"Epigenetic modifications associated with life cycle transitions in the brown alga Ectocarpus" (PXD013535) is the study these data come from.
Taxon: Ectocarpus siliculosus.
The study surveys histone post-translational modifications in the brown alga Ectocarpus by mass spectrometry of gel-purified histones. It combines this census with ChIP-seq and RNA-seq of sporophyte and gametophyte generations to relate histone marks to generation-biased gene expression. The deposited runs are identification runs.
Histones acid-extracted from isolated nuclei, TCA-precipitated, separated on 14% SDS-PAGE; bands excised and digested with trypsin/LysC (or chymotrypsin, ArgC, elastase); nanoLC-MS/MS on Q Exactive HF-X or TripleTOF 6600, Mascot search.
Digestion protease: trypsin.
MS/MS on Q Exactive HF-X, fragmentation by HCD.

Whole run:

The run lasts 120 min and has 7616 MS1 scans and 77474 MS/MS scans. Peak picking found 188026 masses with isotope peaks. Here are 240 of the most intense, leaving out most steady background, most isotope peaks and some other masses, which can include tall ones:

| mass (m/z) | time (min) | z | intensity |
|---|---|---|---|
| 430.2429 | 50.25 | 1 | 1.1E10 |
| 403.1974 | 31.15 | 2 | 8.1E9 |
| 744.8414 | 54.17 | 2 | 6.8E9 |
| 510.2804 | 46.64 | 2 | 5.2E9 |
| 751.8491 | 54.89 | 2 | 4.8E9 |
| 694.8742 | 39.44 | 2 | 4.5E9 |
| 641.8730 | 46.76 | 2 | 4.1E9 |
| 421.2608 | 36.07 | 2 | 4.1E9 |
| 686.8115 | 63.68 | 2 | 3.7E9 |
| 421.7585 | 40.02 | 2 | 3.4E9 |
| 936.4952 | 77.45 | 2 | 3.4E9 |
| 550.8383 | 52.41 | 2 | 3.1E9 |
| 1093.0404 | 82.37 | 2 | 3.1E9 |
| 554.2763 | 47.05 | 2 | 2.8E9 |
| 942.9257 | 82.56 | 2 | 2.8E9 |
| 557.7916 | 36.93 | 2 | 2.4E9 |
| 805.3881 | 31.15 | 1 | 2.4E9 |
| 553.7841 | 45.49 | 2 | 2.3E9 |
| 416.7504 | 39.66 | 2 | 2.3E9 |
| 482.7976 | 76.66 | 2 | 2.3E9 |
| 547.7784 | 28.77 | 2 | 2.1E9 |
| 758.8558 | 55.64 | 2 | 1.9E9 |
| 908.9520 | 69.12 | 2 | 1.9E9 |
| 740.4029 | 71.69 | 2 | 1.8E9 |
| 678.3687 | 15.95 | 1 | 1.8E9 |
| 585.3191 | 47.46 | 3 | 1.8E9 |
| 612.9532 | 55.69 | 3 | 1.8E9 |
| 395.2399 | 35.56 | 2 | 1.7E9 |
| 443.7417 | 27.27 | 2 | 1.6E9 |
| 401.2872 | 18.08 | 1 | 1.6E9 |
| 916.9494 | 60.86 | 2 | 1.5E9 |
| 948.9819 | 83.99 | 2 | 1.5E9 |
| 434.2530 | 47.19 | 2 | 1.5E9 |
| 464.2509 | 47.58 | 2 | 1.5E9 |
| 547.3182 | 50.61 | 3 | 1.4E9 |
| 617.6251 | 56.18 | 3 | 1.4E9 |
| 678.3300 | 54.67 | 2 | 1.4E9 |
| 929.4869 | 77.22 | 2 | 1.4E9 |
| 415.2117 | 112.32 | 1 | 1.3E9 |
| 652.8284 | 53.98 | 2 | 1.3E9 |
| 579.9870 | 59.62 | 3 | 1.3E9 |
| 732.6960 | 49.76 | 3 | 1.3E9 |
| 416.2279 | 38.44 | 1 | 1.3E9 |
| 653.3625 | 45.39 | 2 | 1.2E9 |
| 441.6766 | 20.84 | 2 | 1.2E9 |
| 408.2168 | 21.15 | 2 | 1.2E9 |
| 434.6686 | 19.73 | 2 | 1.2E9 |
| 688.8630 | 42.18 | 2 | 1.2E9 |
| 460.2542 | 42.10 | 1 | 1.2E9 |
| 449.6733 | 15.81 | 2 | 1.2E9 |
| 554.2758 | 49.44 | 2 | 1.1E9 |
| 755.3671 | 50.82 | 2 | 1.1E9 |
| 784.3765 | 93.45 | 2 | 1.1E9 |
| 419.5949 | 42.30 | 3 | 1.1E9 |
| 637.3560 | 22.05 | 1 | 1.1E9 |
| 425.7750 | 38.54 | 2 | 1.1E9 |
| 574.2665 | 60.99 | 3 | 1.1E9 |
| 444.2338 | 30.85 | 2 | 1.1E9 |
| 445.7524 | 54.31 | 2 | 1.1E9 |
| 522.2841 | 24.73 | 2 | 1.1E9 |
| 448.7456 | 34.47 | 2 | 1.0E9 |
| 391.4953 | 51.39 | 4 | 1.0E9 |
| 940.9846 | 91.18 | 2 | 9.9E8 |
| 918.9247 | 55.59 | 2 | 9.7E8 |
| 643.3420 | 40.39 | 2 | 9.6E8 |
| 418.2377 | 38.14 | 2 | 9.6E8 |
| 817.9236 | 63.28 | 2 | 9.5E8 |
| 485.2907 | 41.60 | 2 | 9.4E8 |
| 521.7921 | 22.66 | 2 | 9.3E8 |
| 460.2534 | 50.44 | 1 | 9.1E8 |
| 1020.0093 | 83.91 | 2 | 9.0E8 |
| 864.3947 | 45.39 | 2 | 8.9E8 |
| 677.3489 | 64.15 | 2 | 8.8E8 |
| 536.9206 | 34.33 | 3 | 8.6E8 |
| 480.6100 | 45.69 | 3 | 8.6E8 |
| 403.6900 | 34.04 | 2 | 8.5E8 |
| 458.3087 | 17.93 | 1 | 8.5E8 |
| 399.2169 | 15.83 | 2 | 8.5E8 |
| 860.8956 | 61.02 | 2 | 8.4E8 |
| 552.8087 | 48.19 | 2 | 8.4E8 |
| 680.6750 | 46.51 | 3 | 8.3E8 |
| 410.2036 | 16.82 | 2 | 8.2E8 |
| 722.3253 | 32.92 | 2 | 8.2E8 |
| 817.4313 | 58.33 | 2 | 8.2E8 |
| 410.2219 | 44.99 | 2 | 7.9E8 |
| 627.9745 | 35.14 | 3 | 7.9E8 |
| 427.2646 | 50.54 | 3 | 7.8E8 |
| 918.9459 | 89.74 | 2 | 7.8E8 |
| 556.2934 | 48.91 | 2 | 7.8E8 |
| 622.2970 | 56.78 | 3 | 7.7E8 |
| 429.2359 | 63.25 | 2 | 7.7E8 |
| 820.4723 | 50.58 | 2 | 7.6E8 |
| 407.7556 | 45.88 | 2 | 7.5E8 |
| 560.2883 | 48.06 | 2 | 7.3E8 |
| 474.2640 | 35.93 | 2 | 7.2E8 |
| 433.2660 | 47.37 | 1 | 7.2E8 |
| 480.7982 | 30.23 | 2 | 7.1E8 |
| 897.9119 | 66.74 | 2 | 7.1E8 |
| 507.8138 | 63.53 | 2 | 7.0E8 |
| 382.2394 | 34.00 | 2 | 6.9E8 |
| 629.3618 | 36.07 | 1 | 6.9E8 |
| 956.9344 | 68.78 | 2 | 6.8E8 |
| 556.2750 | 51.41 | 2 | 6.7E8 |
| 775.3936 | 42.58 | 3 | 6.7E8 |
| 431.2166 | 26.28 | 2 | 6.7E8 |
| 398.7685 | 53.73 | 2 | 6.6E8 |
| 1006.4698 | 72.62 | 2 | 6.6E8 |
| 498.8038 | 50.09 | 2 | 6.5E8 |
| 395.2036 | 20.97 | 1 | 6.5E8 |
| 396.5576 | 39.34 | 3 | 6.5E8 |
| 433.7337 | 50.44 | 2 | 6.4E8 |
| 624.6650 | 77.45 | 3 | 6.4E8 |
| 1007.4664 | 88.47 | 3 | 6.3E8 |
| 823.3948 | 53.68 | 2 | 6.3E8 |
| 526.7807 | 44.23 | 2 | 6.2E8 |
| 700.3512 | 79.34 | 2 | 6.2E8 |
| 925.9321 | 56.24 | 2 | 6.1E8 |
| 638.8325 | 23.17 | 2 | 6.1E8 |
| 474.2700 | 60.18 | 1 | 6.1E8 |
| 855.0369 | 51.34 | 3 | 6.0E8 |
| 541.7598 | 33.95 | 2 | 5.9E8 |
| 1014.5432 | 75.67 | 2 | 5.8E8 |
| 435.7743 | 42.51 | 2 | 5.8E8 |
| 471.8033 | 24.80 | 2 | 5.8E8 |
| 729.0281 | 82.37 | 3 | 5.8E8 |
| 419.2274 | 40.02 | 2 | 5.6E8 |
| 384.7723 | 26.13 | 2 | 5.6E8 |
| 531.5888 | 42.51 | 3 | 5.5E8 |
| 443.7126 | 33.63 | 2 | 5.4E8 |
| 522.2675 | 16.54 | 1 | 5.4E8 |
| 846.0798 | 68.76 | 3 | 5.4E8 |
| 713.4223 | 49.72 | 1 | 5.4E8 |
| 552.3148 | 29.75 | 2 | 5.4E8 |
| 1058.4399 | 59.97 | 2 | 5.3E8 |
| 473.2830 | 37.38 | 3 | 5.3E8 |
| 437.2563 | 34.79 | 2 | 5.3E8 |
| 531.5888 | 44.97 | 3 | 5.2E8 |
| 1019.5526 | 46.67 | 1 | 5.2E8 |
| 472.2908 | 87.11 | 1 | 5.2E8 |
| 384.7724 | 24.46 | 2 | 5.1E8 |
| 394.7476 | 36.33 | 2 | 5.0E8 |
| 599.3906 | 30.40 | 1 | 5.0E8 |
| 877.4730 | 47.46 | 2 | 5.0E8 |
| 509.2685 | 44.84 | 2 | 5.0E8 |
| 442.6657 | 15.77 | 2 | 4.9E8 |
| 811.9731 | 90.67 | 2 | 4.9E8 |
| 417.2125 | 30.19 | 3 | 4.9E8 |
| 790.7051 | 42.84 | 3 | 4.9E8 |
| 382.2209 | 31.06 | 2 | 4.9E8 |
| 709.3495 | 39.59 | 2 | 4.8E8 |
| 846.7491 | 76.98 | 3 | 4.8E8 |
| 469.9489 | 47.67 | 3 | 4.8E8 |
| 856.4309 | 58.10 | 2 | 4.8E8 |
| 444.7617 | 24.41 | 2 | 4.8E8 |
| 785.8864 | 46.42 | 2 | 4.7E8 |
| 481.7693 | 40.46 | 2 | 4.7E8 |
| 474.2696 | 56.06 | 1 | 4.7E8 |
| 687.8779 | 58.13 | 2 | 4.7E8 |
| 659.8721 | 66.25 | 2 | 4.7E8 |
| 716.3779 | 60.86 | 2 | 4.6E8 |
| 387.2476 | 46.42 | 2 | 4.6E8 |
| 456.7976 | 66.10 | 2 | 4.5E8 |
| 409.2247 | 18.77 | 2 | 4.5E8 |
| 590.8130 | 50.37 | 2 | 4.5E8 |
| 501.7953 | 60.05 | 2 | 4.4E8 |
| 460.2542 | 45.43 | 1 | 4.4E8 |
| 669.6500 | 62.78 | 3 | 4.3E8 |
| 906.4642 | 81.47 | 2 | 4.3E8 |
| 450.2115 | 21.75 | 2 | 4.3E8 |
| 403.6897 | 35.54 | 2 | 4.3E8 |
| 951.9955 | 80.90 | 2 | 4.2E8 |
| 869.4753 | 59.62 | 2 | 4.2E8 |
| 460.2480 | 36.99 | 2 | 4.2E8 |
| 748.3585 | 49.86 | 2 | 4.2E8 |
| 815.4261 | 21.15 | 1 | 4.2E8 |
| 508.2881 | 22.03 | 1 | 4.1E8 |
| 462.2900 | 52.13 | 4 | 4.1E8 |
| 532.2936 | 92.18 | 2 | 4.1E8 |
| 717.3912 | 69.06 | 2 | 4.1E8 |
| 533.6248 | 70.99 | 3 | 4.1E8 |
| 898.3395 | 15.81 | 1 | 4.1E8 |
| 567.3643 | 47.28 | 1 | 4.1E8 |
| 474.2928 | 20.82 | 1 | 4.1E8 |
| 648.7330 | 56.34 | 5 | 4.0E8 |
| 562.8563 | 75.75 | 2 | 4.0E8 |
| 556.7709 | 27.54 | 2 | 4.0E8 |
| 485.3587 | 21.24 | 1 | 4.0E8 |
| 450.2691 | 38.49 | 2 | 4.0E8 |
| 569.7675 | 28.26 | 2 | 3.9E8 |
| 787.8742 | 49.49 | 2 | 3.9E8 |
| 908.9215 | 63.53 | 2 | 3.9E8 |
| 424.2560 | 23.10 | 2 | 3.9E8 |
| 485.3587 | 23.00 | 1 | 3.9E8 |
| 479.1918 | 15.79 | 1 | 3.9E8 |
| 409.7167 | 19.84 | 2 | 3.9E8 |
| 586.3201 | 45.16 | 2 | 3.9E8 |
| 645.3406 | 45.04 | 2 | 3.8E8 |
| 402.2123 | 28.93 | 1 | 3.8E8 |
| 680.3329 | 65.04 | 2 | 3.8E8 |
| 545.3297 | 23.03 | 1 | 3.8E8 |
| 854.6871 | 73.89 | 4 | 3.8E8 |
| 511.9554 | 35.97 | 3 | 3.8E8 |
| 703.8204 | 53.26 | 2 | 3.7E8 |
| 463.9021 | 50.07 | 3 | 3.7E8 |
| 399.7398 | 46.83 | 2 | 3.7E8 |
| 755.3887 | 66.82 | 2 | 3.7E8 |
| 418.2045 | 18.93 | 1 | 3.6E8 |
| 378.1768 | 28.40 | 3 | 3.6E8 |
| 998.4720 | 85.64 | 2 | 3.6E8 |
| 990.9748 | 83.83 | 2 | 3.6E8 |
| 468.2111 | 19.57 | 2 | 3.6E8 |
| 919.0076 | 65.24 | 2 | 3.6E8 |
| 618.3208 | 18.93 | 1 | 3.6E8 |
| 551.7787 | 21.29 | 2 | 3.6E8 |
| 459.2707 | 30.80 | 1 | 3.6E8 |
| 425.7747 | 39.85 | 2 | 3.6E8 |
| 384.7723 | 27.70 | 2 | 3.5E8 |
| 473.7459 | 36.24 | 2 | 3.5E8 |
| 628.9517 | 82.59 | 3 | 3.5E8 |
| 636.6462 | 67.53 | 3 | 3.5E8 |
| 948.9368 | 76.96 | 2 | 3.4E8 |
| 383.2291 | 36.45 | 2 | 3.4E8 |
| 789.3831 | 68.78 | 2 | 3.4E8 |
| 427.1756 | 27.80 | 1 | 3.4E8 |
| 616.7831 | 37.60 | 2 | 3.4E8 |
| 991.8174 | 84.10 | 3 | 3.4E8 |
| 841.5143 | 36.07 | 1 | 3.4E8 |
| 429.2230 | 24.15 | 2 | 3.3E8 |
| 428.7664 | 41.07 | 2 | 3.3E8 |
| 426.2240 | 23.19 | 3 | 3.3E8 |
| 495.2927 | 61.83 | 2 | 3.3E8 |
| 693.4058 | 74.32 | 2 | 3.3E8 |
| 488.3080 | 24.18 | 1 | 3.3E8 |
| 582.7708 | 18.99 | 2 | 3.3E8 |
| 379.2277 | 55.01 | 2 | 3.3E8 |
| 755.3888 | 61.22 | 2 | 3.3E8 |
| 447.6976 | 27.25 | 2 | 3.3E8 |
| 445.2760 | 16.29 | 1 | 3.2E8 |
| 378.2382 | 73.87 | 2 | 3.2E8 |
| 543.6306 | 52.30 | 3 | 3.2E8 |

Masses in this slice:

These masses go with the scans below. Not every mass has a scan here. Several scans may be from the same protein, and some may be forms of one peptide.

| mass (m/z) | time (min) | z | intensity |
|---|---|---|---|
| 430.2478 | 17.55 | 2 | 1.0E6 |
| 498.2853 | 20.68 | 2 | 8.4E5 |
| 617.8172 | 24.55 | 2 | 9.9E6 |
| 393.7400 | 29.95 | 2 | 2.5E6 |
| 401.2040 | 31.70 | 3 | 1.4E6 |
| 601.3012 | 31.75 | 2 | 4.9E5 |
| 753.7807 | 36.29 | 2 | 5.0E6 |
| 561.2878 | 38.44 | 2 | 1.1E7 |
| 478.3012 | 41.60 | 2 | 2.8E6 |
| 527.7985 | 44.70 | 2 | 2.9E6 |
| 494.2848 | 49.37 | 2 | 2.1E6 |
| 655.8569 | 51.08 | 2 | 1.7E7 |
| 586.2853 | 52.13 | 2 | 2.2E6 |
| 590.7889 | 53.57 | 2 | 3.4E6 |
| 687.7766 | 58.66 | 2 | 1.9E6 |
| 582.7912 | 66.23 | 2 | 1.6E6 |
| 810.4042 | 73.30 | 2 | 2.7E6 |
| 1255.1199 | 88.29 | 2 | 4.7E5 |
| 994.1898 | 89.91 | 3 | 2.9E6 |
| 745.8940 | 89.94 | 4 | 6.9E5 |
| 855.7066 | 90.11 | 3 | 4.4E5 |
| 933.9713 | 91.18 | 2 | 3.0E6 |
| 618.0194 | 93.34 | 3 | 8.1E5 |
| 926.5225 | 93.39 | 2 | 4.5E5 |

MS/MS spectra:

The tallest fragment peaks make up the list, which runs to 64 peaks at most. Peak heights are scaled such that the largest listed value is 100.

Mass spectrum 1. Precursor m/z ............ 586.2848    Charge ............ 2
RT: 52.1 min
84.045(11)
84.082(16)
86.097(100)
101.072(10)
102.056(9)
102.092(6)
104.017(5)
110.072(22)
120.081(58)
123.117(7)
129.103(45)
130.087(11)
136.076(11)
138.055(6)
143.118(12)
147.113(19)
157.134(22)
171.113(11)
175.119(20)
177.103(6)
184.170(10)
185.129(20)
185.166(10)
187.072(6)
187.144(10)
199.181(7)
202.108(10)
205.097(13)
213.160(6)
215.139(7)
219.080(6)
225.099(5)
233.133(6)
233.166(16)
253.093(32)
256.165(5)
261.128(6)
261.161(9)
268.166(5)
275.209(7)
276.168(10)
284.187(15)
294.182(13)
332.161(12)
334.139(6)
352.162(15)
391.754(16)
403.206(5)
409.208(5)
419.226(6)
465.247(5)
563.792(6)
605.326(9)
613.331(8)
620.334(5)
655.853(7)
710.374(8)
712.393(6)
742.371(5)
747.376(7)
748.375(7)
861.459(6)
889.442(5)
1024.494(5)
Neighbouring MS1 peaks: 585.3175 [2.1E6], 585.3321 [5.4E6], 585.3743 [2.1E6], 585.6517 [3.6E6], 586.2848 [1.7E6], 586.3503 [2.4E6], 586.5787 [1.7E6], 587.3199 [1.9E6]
Candidate: FGEQSTLDFK
Posterior probability: 0.99
Runners-up: n/a
From: FKBP-type peptidyl-prolyl cis-trans isomerase (Esi_0048_0110, D7G2Q9)
Annotation:
84.045	immonium E-18
84.082	immonium K-17
86.097	immonium L/I
101.072	immonium Q
102.056	immonium E
120.081	immonium F
129.103	y1-18
130.087	y1-17
147.113	y1
177.103	a2
205.097	b2
276.168	y2-18
294.182	y2
334.139	b3
409.208	y3
605.326	y5-18
710.374	y6
1024.494	y9

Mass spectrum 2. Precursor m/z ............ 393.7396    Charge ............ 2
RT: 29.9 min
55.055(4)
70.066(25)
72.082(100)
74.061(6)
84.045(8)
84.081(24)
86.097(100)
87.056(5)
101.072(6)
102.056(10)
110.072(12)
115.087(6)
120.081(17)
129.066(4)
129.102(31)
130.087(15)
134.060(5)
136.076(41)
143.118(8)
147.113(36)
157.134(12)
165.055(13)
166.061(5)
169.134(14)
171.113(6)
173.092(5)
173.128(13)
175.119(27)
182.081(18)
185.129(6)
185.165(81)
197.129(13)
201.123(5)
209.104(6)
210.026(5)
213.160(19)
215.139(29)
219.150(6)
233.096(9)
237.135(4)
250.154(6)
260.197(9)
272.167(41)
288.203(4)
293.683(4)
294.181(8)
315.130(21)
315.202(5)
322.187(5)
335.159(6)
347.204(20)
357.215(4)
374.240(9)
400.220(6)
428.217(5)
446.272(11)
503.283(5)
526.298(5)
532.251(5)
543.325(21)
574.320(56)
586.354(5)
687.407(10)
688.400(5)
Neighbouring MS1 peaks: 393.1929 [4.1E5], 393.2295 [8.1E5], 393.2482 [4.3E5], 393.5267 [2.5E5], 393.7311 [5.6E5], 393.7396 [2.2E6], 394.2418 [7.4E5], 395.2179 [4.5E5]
Candidate: VLAEINK
Posterior probability: 0.80
Runners-up: n/a
From: Obg-like ATPase 1 (PYchF, D7G6Q9), if the peptide is right
Annotation:
72.082	immonium V
84.045	immonium E-18
84.081	immonium K-17
86.097	immonium L/I
87.056	immonium N
102.056	immonium E
129.102	y1-18
130.087	y1-17
147.113	y1
157.134	internal LA-28
185.129	internal LA
185.165	a2
213.160	b2
357.215	y3-17
374.240	y3
428.217	internal AEIN
503.283	y4
574.320	y5
687.407	y6

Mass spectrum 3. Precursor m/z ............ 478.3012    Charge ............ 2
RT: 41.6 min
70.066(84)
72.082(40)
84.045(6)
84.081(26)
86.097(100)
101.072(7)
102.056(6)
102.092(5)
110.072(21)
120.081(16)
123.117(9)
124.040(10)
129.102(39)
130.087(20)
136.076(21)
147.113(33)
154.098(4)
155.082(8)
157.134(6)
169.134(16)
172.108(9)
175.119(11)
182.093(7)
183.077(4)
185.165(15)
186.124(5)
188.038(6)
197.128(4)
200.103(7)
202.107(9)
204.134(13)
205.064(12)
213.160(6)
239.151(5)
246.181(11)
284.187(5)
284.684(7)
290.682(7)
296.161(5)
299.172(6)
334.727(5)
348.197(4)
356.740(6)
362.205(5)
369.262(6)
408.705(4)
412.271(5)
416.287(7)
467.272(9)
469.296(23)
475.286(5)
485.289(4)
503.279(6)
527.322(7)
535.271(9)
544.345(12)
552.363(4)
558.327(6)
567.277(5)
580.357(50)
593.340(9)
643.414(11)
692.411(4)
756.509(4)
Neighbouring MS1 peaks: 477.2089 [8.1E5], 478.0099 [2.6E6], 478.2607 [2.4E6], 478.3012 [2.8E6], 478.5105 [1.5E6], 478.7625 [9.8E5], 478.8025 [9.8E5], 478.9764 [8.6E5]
Candidate: QALVQAVVK
Posterior probability: 0.99
Runners-up: n/a
From: FKBP-type peptidyl-prolyl cis-trans isomerase (Esi_0048_0110, D7G2Q9)
Annotation:
72.082	immonium V
84.045	immonium Q-17
84.081	immonium K-17
86.097	immonium L/I
101.072	a1
129.102	y1-18
130.087	y1-17
147.113	y1
172.108	a2
182.093	b2-18
183.077	b2-17
200.103	b2
246.181	y2
296.161	b3-17
299.172	internal VQA
416.287	y4
469.296	precursor-18^2
527.322	y5-17
544.345	y5
593.340	b6-18
643.414	y6
692.411	b7-18

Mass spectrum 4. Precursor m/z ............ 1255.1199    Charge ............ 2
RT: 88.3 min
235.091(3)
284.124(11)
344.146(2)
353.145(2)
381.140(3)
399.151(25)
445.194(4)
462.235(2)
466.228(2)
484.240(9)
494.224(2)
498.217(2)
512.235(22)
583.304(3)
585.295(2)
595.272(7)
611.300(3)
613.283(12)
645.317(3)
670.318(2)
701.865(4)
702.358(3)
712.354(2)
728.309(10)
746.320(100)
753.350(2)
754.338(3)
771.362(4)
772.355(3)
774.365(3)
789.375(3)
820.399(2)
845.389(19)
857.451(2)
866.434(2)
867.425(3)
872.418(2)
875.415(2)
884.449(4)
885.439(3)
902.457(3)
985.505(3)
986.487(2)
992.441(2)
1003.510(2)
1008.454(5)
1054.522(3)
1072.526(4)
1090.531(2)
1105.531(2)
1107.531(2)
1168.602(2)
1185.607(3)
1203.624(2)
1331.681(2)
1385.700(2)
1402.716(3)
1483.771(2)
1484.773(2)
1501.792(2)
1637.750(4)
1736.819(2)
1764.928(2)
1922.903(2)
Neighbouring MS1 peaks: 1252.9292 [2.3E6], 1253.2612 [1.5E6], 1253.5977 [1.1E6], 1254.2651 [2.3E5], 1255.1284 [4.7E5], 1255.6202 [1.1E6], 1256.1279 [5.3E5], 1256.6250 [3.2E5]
Candidate: unidentified

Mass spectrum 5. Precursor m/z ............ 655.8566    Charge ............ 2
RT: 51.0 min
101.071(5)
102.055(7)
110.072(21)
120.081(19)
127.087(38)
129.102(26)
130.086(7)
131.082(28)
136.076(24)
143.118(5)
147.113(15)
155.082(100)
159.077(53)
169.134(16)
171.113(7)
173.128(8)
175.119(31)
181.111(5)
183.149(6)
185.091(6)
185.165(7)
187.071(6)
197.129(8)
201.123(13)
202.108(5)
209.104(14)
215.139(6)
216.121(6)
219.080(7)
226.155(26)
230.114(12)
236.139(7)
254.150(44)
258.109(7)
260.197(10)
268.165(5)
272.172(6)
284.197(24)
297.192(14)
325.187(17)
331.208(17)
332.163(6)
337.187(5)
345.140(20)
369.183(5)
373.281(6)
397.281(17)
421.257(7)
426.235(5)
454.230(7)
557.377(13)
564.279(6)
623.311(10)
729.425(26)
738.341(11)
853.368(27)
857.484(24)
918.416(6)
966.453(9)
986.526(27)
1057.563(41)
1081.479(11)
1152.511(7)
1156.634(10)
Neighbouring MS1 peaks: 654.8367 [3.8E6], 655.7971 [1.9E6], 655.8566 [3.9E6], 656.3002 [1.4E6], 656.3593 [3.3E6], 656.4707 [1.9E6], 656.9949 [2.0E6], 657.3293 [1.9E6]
Candidate: GPVAEQGDLIGVR
Posterior probability: 0.99
Runners-up: n/a
From: peptidylprolyl isomerase (Esi_0187_0002, D7FP62)
Annotation:
101.071	immonium Q
102.055	immonium E
127.087	a2
143.118	internal VA-28
155.082	b2
169.134	internal PV-28
171.113	internal VA
175.119	y1
197.129	internal PV
226.155	a3
230.114	internal EQ-28
236.139	b3-18
254.150	b3
258.109	internal EQ
268.165	internal PVA
284.197	internal LIG
297.192	a4
325.187	b4
331.208	y3
426.235	a5
454.230	b5
557.377	y5
564.279	b6-18
729.425	y7
857.484	y8
986.526	y9
1057.563	y10
1156.634	y11

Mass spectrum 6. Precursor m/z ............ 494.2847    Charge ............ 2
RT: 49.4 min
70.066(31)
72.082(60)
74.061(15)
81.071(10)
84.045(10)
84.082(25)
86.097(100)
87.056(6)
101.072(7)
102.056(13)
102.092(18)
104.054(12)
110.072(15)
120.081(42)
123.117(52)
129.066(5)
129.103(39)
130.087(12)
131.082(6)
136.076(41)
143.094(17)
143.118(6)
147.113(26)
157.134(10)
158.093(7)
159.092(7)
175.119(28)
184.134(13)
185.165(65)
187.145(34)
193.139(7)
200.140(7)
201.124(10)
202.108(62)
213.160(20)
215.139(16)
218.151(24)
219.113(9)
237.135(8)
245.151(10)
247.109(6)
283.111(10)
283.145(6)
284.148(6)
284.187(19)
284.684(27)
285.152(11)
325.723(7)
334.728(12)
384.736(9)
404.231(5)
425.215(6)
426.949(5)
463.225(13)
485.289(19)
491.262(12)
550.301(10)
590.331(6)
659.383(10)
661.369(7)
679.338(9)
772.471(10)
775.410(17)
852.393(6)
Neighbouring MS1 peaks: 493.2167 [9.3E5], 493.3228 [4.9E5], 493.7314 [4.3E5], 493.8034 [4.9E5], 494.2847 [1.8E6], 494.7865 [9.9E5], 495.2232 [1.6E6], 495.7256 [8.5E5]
Candidate: VLNAVSWAK
Posterior probability: 0.99
Runners-up: n/a
From: FKBP-type peptidyl-prolyl cis-trans isomerase (Esi_0048_0110, D7G2Q9)
Annotation:
72.082	immonium V
84.082	immonium K-17
86.097	immonium L/I
87.056	immonium N
129.103	y1-18
130.087	y1-17
147.113	y1
159.092	immonium W
185.165	a2
200.140	y2-18
201.124	y2-17
213.160	b2
218.151	y2
404.231	y3
491.262	y4
590.331	y5
661.369	y6
775.410	y7

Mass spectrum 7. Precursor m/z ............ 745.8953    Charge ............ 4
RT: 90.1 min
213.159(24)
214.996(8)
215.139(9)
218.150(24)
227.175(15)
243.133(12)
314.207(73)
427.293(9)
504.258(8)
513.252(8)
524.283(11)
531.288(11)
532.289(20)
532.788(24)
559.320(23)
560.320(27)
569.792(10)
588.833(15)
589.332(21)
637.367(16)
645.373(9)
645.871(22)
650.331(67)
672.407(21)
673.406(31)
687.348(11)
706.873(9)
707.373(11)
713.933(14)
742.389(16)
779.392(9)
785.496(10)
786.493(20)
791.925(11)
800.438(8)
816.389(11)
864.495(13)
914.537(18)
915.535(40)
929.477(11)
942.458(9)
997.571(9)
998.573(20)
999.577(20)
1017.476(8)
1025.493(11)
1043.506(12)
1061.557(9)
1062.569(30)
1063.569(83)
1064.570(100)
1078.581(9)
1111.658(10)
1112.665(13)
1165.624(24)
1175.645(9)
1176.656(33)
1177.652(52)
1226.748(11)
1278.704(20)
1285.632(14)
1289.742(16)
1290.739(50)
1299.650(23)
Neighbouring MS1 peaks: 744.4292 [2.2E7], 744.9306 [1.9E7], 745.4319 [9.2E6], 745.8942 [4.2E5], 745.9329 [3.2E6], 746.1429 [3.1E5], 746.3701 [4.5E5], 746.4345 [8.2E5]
Candidate: IPPGADVEYTLELVALPGKEEDIVEQR
Posterior probability: 0.90
Runners-up: n/a
From: peptidylprolyl isomerase (Esi_0187_0002, D7FP62)
Annotation:
531.288	y4
650.331	y11^2
706.873	y12^2
707.373	y12^2 M+1
742.389	y13^2
779.392	b8
791.925	y14^2
942.458	b9
1017.476	y8
1025.493	b10-18
1043.506	b10
1285.632	b12
1299.650	y11
Probable co-eluting peptide: TVLIM[Oxidation]ELINNIAK (2+), giving y2 218.150, b3 314.207, b4 427.293, y5 559.320, y6 672.407

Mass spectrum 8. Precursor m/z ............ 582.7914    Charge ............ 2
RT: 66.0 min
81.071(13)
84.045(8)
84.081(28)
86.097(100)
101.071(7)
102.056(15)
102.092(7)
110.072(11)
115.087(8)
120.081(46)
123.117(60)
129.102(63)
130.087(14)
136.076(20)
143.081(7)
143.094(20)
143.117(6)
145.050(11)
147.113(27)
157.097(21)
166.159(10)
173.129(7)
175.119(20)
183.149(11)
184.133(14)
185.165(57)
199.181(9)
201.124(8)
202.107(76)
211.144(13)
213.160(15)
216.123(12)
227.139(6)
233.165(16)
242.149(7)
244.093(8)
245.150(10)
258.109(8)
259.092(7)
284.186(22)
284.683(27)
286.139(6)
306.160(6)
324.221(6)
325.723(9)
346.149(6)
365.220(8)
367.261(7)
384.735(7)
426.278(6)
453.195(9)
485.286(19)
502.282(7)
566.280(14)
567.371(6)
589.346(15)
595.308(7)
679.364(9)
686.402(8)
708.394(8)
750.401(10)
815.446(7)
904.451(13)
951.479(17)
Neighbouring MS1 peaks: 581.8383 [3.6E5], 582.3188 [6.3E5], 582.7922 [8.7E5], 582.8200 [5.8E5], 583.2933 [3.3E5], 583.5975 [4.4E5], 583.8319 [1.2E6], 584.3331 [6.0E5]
Candidate: GVEEALLM[Oxidation]MR
Posterior probability: 0.90
Runners-up: GVEEALLMM[Oxidation]R (confidence 0.10)
Positional isomers that this scan does not fully resolve.
From: peptidylprolyl isomerase (Esi_0187_0002, D7FP62)
Annotation (first sequence):
84.045	immonium E-18
86.097	immonium L/I
102.056	immonium E
129.102	a2
157.097	b2
175.119	y1
286.139	b3
306.160	y2
453.195	y3
502.282	y4-64
566.280	y4
679.364	y5
686.402	y6-64
750.401	y6
815.446	y7-64

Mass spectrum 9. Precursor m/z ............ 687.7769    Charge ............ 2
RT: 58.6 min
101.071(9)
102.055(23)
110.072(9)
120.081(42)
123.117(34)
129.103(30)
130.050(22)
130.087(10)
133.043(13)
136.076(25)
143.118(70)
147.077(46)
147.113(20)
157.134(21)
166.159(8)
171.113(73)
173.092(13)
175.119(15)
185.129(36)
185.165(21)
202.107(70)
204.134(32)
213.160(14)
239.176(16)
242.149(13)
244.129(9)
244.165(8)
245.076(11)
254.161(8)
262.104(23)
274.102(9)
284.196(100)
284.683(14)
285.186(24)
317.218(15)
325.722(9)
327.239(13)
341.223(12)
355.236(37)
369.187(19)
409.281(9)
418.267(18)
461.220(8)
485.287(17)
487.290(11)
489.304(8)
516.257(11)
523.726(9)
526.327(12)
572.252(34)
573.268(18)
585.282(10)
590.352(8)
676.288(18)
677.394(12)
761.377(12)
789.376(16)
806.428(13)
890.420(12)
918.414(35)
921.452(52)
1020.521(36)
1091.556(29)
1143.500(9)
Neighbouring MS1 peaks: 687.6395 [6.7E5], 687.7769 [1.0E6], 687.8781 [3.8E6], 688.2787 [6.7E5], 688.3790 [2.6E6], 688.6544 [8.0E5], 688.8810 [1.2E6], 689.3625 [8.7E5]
Candidate: TGDTFSGNAFDDQ
Posterior probability: 0.90
Runners-up: n/a
From: peptidylprolyl isomerase (Esi_0187_0002, D7FP62)
Annotation:
101.071	immonium Q
120.081	immonium F
130.050	y1-17
147.077	y1
245.076	y2-17
262.104	y2
274.102	b3
Probable co-eluting peptide: GILAVDESTATIGK (2+), giving y1 147.113, b2 171.113, y2 204.134, b3 284.196, y3 317.218, b4 355.236, y4 418.267, y5 489.304, y6 590.352, y8 806.428, y9 921.452, y10 1020.521, y11 1091.556

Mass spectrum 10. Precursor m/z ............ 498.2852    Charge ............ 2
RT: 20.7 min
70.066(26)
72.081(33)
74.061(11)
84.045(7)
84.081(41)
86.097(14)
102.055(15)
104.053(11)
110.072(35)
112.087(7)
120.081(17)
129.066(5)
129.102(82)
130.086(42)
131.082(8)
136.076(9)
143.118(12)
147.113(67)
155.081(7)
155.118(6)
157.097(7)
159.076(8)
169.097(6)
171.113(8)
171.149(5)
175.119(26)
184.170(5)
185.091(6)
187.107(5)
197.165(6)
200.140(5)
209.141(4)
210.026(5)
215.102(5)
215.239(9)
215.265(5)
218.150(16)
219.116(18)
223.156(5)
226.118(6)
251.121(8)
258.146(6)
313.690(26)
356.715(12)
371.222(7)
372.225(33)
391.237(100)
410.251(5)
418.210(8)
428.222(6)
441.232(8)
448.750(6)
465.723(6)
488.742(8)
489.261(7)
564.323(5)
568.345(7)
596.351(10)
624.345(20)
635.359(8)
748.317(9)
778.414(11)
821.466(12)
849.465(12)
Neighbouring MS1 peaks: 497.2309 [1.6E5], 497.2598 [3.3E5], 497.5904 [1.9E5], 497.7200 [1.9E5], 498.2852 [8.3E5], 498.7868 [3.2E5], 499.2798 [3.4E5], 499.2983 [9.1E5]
Candidate: VDGRPVPGAK
Posterior probability: 0.99
Runners-up: n/a
From: FKBP-type peptidyl-prolyl cis-trans isomerase (Esi_0048_0110, D7G2Q9)
Annotation:
70.066	immonium P
72.081	immonium V
84.081	immonium K-17
112.087	immonium R-17
129.066	internal GA
129.102	y1-18
130.086	y1-17
147.113	y1
155.081	internal PG
187.107	a2
200.140	y2-18
215.102	b2
218.150	y2
226.118	internal PGA
258.146	y3-17
372.225	y4
391.237	y8^2
410.251	internal GRPV
428.222	b4
448.750	y9^2
568.345	y6
596.351	a6
624.345	b6
778.414	b8
821.466	a9
849.465	b9

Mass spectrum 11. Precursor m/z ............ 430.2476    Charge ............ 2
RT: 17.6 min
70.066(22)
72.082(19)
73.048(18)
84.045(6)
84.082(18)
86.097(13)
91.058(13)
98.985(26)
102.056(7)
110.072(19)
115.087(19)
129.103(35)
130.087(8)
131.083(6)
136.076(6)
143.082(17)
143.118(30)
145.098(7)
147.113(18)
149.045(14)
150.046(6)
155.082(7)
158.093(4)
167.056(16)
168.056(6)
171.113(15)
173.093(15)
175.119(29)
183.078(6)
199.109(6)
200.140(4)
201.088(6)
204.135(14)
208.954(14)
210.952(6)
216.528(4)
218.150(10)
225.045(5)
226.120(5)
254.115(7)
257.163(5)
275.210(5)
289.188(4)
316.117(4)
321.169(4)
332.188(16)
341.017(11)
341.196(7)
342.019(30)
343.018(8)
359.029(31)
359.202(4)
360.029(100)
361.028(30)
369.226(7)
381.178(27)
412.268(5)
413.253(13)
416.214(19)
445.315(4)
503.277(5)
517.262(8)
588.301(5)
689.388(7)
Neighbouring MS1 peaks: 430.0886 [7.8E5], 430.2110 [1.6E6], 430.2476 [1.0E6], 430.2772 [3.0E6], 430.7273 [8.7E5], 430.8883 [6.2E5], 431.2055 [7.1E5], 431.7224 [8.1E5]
Candidate: AVDEAVKK
Posterior probability: 0.65
Runners-up: n/a
From: FKBP-type peptidyl-prolyl cis-trans isomerase (Esi_0048_0110, D7G2Q9), if the peptide is right
Annotation:
72.082	immonium V
84.045	immonium E-18
84.082	immonium K-17
102.056	immonium E
129.103	y1-18
130.087	y1-17
143.118	a2
147.113	y1
171.113	b2
275.210	y2
445.315	y4
689.388	y6

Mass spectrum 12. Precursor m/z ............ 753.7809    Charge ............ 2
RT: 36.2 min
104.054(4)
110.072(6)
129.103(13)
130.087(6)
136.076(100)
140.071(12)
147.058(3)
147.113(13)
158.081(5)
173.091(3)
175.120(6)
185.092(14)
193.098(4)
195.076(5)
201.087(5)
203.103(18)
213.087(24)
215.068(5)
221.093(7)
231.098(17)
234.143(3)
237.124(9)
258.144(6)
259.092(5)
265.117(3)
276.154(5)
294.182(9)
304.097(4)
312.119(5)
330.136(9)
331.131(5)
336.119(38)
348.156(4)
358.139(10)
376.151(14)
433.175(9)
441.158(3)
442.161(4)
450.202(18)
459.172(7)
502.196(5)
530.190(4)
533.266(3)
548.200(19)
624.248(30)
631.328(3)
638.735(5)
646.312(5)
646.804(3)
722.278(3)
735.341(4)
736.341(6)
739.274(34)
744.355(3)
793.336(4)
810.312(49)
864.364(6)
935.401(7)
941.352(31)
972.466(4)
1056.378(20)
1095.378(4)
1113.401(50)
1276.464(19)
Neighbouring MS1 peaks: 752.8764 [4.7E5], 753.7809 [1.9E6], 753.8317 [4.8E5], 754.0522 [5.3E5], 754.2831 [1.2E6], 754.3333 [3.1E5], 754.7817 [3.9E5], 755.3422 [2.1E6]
Candidate: unassigned

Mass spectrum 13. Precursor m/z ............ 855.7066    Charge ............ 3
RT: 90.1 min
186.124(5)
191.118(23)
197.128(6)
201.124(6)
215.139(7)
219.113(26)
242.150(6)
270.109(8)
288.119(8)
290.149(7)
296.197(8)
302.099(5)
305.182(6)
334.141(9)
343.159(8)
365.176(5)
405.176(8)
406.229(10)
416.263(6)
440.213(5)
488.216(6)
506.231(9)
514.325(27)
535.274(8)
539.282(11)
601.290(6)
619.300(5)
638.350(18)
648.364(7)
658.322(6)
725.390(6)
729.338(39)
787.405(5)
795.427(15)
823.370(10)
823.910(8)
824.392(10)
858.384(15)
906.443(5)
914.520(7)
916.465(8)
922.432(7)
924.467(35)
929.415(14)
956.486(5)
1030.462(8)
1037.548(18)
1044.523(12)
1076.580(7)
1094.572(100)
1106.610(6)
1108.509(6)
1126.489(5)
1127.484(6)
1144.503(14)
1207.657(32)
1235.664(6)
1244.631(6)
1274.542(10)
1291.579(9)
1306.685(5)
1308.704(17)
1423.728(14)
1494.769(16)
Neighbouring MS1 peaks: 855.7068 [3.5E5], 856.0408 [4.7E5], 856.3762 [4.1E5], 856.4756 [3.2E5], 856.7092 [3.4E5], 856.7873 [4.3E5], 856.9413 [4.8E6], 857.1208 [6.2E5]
Candidate: GNYGTYEFDNIFNTAEPYYMR
Posterior probability: 0.90
Runners-up: n/a
From: peptidylprolyl isomerase (Esi_0187_0002, D7FP62)
Annotation:
365.176	y5^2
729.338	y5
858.384	y6
929.415	y7
1030.462	y8
1126.489	y9-18
1127.484	y9-17
1144.503	y9
1274.542	b11
1291.579	y10

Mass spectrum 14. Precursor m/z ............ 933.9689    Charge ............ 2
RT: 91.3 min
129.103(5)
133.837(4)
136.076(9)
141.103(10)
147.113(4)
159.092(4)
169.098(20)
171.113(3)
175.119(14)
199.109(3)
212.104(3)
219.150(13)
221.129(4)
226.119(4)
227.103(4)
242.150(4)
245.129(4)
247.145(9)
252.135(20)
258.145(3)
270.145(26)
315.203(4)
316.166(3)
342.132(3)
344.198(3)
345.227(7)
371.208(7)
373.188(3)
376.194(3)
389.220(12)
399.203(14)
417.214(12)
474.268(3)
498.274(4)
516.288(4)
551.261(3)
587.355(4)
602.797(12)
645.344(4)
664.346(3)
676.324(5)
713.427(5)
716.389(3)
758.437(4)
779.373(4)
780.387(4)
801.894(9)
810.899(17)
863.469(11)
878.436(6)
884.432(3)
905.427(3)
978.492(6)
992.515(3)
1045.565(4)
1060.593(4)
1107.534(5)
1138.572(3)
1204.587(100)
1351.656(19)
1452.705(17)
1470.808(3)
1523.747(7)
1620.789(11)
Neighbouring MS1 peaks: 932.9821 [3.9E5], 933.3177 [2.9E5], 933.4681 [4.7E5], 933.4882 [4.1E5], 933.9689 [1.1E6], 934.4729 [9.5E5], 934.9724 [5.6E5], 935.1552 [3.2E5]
Candidate: VFPATFPEDFEIEGLR
Posterior probability: 0.99
Runners-up: n/a
From: FKBP-type peptidyl-prolyl cis-trans isomerase (Esi_0048_0110, D7G2Q9)
Annotation:
141.103	internal PA-28
169.098	internal PA
171.113	internal GL
175.119	y1
199.109	internal PE-28
219.150	a2
227.103	internal PE
245.129	internal FP
247.145	b2
252.135	internal PAT-18
270.145	internal PAT
316.166	internal FPA
342.132	internal PED
344.198	b3
345.227	y3
417.214	internal FPAT
474.268	y4
498.274	b5-18
516.288	b5
587.355	y5
602.797	y10^2
645.344	b6-18
676.324	y11^2
716.389	y6
801.894	y14-18^2
810.899	y14^2
863.469	y7
884.432	y15^2
978.492	y8
1107.534	y9
1204.587	y10
1351.656	y11
1452.705	y12
1523.747	y13
1620.789	y14

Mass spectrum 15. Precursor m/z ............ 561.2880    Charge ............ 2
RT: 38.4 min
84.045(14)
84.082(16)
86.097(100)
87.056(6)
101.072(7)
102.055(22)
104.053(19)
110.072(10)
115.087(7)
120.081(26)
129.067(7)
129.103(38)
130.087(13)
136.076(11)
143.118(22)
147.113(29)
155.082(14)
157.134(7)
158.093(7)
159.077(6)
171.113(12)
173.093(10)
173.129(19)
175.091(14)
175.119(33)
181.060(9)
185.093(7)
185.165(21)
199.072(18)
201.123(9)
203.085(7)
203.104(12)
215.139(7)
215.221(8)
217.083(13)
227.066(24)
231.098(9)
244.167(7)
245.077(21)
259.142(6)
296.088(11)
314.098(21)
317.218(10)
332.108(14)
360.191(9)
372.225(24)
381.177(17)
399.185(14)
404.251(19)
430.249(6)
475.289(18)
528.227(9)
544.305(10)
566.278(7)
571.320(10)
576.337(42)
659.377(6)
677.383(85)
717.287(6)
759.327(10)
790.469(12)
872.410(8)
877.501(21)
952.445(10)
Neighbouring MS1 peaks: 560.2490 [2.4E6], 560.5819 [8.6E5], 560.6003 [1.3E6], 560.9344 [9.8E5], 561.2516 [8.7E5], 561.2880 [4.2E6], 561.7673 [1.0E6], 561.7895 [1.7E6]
Candidate: EDSLTTASGLK
Posterior probability: 0.99
Runners-up: n/a
From: peptidylprolyl isomerase (Esi_0187_0002, D7FP62)
Annotation:
84.045	immonium E-18
84.082	immonium K-17
86.097	immonium L/I
102.055	a1
129.103	y1-18
130.087	y1-17
143.118	internal GL-28
147.113	y1
155.082	internal TA-18
159.077	internal AS
171.113	internal GL
173.093	internal TA
173.129	internal SL-28
185.093	internal TT-18
201.123	internal SL
203.104	internal TT
215.139	internal LT
217.083	a2
227.066	b2-18
245.077	b2
314.098	b3-18
317.218	y3
332.108	b3
404.251	y4
430.249	y9-18^2
475.289	y5
528.227	b5-18
576.337	y6
659.377	y7-18
677.383	y7
790.469	y8
877.501	y9

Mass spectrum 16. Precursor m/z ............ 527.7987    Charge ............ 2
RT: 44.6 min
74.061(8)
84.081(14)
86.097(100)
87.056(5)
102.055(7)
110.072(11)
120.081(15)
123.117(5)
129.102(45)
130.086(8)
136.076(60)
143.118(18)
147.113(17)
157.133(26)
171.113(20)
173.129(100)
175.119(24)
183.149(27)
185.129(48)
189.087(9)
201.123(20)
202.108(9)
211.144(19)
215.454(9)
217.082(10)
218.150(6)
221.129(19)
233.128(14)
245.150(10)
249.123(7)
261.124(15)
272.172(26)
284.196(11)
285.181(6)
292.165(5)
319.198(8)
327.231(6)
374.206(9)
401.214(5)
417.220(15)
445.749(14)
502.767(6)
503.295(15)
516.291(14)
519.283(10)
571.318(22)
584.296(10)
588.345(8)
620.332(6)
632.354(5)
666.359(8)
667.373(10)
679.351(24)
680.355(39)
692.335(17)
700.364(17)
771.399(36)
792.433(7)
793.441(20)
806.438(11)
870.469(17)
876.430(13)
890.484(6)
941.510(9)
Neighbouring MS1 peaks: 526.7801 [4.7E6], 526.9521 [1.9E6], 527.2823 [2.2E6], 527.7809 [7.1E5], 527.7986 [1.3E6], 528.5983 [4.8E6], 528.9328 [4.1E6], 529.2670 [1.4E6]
Candidate: IAVAEGIEPR
Posterior probability: 0.99
Runners-up: n/a
From: FKBP-type peptidyl-prolyl cis-trans isomerase (Esi_0048_0110, D7G2Q9)
Annotation:
86.097	immonium L/I
102.055	immonium E
157.133	a2
175.119	y1
185.129	b2
272.172	y2
284.196	b3
401.214	y3
519.283	precursor-17^2
571.318	y5
700.364	y6
771.399	y7
870.469	y8
941.510	y9
Probable co-eluting peptide: YPIYVGANR (2+), giving b2 261.124, b3 374.206, y4 417.220, y5 516.291, y6 679.351, y7 792.433

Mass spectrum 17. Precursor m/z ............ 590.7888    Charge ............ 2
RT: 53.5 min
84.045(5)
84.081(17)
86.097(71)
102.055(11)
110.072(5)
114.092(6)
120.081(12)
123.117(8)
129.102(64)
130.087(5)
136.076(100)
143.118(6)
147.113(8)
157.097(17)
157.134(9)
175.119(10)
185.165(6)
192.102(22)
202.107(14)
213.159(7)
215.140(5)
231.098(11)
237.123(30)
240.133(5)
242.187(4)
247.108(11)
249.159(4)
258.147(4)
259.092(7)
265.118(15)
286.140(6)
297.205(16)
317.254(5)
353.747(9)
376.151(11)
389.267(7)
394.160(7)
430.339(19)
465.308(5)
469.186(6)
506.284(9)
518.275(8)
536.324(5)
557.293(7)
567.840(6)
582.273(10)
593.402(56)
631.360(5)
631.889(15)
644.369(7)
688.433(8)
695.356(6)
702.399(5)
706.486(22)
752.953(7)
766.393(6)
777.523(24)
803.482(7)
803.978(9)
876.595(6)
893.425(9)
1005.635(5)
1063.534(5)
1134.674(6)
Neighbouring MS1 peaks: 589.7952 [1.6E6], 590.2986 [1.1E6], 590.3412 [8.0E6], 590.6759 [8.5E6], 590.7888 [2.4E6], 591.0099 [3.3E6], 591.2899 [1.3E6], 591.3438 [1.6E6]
Relative to scan 8, this peptide measures about 15.99 Da heavier. Shared peaks include that scan's b2, b3 and y1. Shifted by that mass: that scan's y3 to 469.186, y4 to 582.273, y5 to 695.356, y6 to 766.393.
Candidate: GVEEALLM[Oxidation]M[Oxidation]R
Posterior probability: 0.99
Runners-up: n/a
From: peptidylprolyl isomerase (Esi_0187_0002, D7FP62)
Annotation:
84.045	immonium E-18
86.097	immonium L/I
102.055	immonium E
129.102	a2
157.097	b2
175.119	y1
258.147	a3
286.140	b3
469.186	y3
518.275	y4-64
582.273	y4
631.360	y5-64
695.356	y5
702.399	y6-64
766.393	y6

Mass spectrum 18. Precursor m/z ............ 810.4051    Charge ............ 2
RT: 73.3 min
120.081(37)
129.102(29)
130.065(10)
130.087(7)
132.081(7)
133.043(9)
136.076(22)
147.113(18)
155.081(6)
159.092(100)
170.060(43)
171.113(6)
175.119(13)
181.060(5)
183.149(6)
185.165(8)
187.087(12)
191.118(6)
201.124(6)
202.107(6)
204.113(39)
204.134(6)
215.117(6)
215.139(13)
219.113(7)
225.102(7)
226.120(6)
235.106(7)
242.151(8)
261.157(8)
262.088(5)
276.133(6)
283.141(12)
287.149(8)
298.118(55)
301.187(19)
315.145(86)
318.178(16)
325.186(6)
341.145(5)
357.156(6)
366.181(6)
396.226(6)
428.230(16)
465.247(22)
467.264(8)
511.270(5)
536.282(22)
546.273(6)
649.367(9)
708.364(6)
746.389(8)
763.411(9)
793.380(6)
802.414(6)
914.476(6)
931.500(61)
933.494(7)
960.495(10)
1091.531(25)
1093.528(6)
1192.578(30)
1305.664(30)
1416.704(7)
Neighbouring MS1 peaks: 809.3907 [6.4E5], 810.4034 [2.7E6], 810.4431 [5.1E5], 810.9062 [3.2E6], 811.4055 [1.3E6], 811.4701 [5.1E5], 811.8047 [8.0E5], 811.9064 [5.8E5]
Candidate: WQLTC[Carbamidomethyl]PANLAFGNK
Posterior probability: 0.99
Runners-up: n/a
From: peptidylprolyl isomerase (Esi_0187_0002, D7FP62)
Annotation:
120.081	immonium F
129.102	y1-18
130.087	y1-17
133.043	immonium C(cam)
147.113	y1
159.092	immonium W
191.118	internal AF-28
215.139	internal LT
219.113	internal AF
242.151	internal QL
261.157	y2
262.088	internal TC[Carbamidomethyl]
276.133	internal AFG
283.141	internal PAN
287.149	a2
298.118	b2-17
315.145	b2
318.178	y3
396.226	internal PANL
428.230	b3
465.247	y4
467.264	internal PANLA
511.270	b4-18
536.282	y5
546.273	y10^2
649.367	y6
708.364	y13-18^2
746.389	y7-17
763.411	y7
914.476	y9-17
931.500	y9
1091.531	y10
1192.578	y11
1305.664	y12
1416.704	y13-17

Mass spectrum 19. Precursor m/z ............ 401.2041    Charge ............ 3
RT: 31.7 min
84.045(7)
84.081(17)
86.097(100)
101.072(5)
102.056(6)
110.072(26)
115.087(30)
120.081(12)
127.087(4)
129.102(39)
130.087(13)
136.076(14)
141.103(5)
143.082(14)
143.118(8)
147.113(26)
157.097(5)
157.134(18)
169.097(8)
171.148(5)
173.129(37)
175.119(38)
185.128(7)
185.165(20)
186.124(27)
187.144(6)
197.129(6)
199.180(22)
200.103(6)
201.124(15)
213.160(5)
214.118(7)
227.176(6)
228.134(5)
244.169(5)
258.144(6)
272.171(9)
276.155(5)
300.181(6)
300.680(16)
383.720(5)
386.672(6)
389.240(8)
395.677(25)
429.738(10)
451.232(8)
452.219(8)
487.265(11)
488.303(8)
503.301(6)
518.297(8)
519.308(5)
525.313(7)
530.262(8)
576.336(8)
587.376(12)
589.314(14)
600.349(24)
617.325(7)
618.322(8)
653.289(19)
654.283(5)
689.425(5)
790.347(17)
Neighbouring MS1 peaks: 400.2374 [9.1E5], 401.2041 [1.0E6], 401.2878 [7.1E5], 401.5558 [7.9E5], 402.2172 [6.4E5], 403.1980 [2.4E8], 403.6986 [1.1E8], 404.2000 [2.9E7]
Candidate: AAGVIHSDFER
Posterior probability: 0.99
Runners-up: n/a
From: Obg-like ATPase 1 (PYchF, D7G6Q9)
Annotation:
84.045	immonium E-18
86.097	immonium L/I
102.056	immonium E
110.072	immonium H
115.087	a2
120.081	immonium F
143.082	b2
175.119	y1
200.103	b3
228.134	internal AGV
386.672	y6-18^2
395.677	y6^2
451.232	y3
452.219	y7^2
530.262	y9^2
653.289	y5
790.347	y6

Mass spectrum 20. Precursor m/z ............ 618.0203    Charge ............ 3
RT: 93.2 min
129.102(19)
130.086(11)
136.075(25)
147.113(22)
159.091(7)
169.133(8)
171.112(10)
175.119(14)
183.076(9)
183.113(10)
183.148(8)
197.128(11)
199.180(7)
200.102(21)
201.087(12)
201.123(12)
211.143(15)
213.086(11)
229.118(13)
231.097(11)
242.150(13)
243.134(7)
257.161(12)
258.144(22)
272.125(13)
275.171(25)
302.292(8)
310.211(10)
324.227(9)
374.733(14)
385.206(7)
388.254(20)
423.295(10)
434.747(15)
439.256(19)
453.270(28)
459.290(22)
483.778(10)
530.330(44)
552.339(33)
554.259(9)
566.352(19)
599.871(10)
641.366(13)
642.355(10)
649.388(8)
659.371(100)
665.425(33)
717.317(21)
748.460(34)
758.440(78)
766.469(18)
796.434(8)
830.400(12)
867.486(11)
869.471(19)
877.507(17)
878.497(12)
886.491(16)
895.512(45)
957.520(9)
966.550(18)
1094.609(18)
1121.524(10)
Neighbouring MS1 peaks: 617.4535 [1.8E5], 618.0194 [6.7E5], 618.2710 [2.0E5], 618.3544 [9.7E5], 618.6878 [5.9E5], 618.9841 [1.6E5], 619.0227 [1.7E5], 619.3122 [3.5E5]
Candidate: VPLIEITEAQVEAALQK
Posterior probability: 0.90
Runners-up: PVLIEITEAQVEAALQK (confidence 0.05)
The order of two neighbouring residues is in doubt.
From: FKBP-type peptidyl-prolyl cis-trans isomerase (Esi_0048_0110, D7G2Q9)
Annotation (first sequence):
129.102	y1-18
130.086	y1-17
147.113	y1
169.133	a2
183.076	internal EA-18
183.148	internal PL-28
197.128	b2
200.102	internal AQ
201.087	internal EA
201.123	internal VE-28
211.143	internal PL
213.086	internal TE-18
229.118	internal VE
231.097	internal TE
242.150	internal LQ
243.134	internal IE
257.161	y2-18
258.144	y2-17
272.125	internal EAA
275.171	y2
310.211	b3
324.227	internal PLI
385.206	internal EAAL
388.254	y3
423.295	b4
434.747	y8-18^2
453.270	internal PLIE
459.290	y4
530.330	y5
552.339	b5
566.352	internal PLIEI
641.366	y6-18
659.371	y6
665.425	b6
748.460	b7-18
758.440	y7
766.469	b7
869.471	y8-17
877.507	b8-18
886.491	y8
895.512	b8
966.550	b9
1094.609	b10

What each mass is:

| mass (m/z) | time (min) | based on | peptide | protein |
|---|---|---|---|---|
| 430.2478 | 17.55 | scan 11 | AVDEAVKK (uncertain) | FKBP-type peptidyl-prolyl cis-trans isomerase (D7G2Q9), if the peptide is right |
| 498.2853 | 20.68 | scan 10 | VDGRPVPGAK | FKBP-type peptidyl-prolyl cis-trans isomerase (D7G2Q9) |
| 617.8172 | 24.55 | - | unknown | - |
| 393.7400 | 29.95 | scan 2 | VLAEINK (uncertain) | PYchF, if the peptide is right |
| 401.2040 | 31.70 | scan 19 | AAGVIHSDFER | PYchF |
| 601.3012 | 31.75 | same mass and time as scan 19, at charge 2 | AAGVIHSDFER | PYchF |
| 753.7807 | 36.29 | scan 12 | unknown | - |
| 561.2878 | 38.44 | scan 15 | EDSLTTASGLK | peptidylprolyl isomerase (D7FP62) |
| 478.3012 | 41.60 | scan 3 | QALVQAVVK | FKBP-type peptidyl-prolyl cis-trans isomerase (D7G2Q9) |
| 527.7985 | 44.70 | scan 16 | IAVAEGIEPR | FKBP-type peptidyl-prolyl cis-trans isomerase (D7G2Q9) |
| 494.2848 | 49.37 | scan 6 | VLNAVSWAK | FKBP-type peptidyl-prolyl cis-trans isomerase (D7G2Q9) |
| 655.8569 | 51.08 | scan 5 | GPVAEQGDLIGVR | peptidylprolyl isomerase (D7FP62) |
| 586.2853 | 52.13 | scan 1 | FGEQSTLDFK | FKBP-type peptidyl-prolyl cis-trans isomerase (D7G2Q9) |
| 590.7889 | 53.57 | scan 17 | GVEEALLM[Oxidation]M[Oxidation]R | peptidylprolyl isomerase (D7FP62) |
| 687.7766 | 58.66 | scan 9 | TGDTFSGNAFDDQ | peptidylprolyl isomerase (D7FP62) |
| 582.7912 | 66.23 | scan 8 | GVEEALLM[Oxidation]MR (site uncertain) | peptidylprolyl isomerase (D7FP62) |
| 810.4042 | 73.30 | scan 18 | WQLTC[Carbamidomethyl]PANLAFGNK | peptidylprolyl isomerase (D7FP62) |
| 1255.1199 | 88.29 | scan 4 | unknown | - |
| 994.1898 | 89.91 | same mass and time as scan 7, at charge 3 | IPPGADVEYTLELVALPGKEEDIVEQR | peptidylprolyl isomerase (D7FP62) |
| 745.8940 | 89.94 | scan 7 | IPPGADVEYTLELVALPGKEEDIVEQR | peptidylprolyl isomerase (D7FP62) |
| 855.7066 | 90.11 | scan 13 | GNYGTYEFDNIFNTAEPYYMR | peptidylprolyl isomerase (D7FP62) |
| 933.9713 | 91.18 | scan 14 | VFPATFPEDFEIEGLR | FKBP-type peptidyl-prolyl cis-trans isomerase (D7G2Q9) |
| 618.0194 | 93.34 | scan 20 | VPLIEITEAQVEAALQK | FKBP-type peptidyl-prolyl cis-trans isomerase (D7G2Q9) |
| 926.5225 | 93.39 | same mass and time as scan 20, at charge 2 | VPLIEITEAQVEAALQK | FKBP-type peptidyl-prolyl cis-trans isomerase (D7G2Q9) |

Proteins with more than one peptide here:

- Scans 1, 3, 6, 10, 14, 16 and 20: 7 peptides of FKBP-type peptidyl-prolyl cis-trans isomerase (Esi_0048_0110, D7G2Q9). These scans cover residues 27-43, 75-84, 118-133, 136-144, 201-219 and 227-236 of its 253 residues. Scan 11 may belong here too.
- Scans 5, 7, 8, 9, 13, 15, 17 and 18: 7 peptides of peptidylprolyl isomerase (Esi_0187_0002, D7FP62). These scans cover residues 87-97, 106-118, 121-141, 150-159, 164-177 and 188-227 of its 227 residues.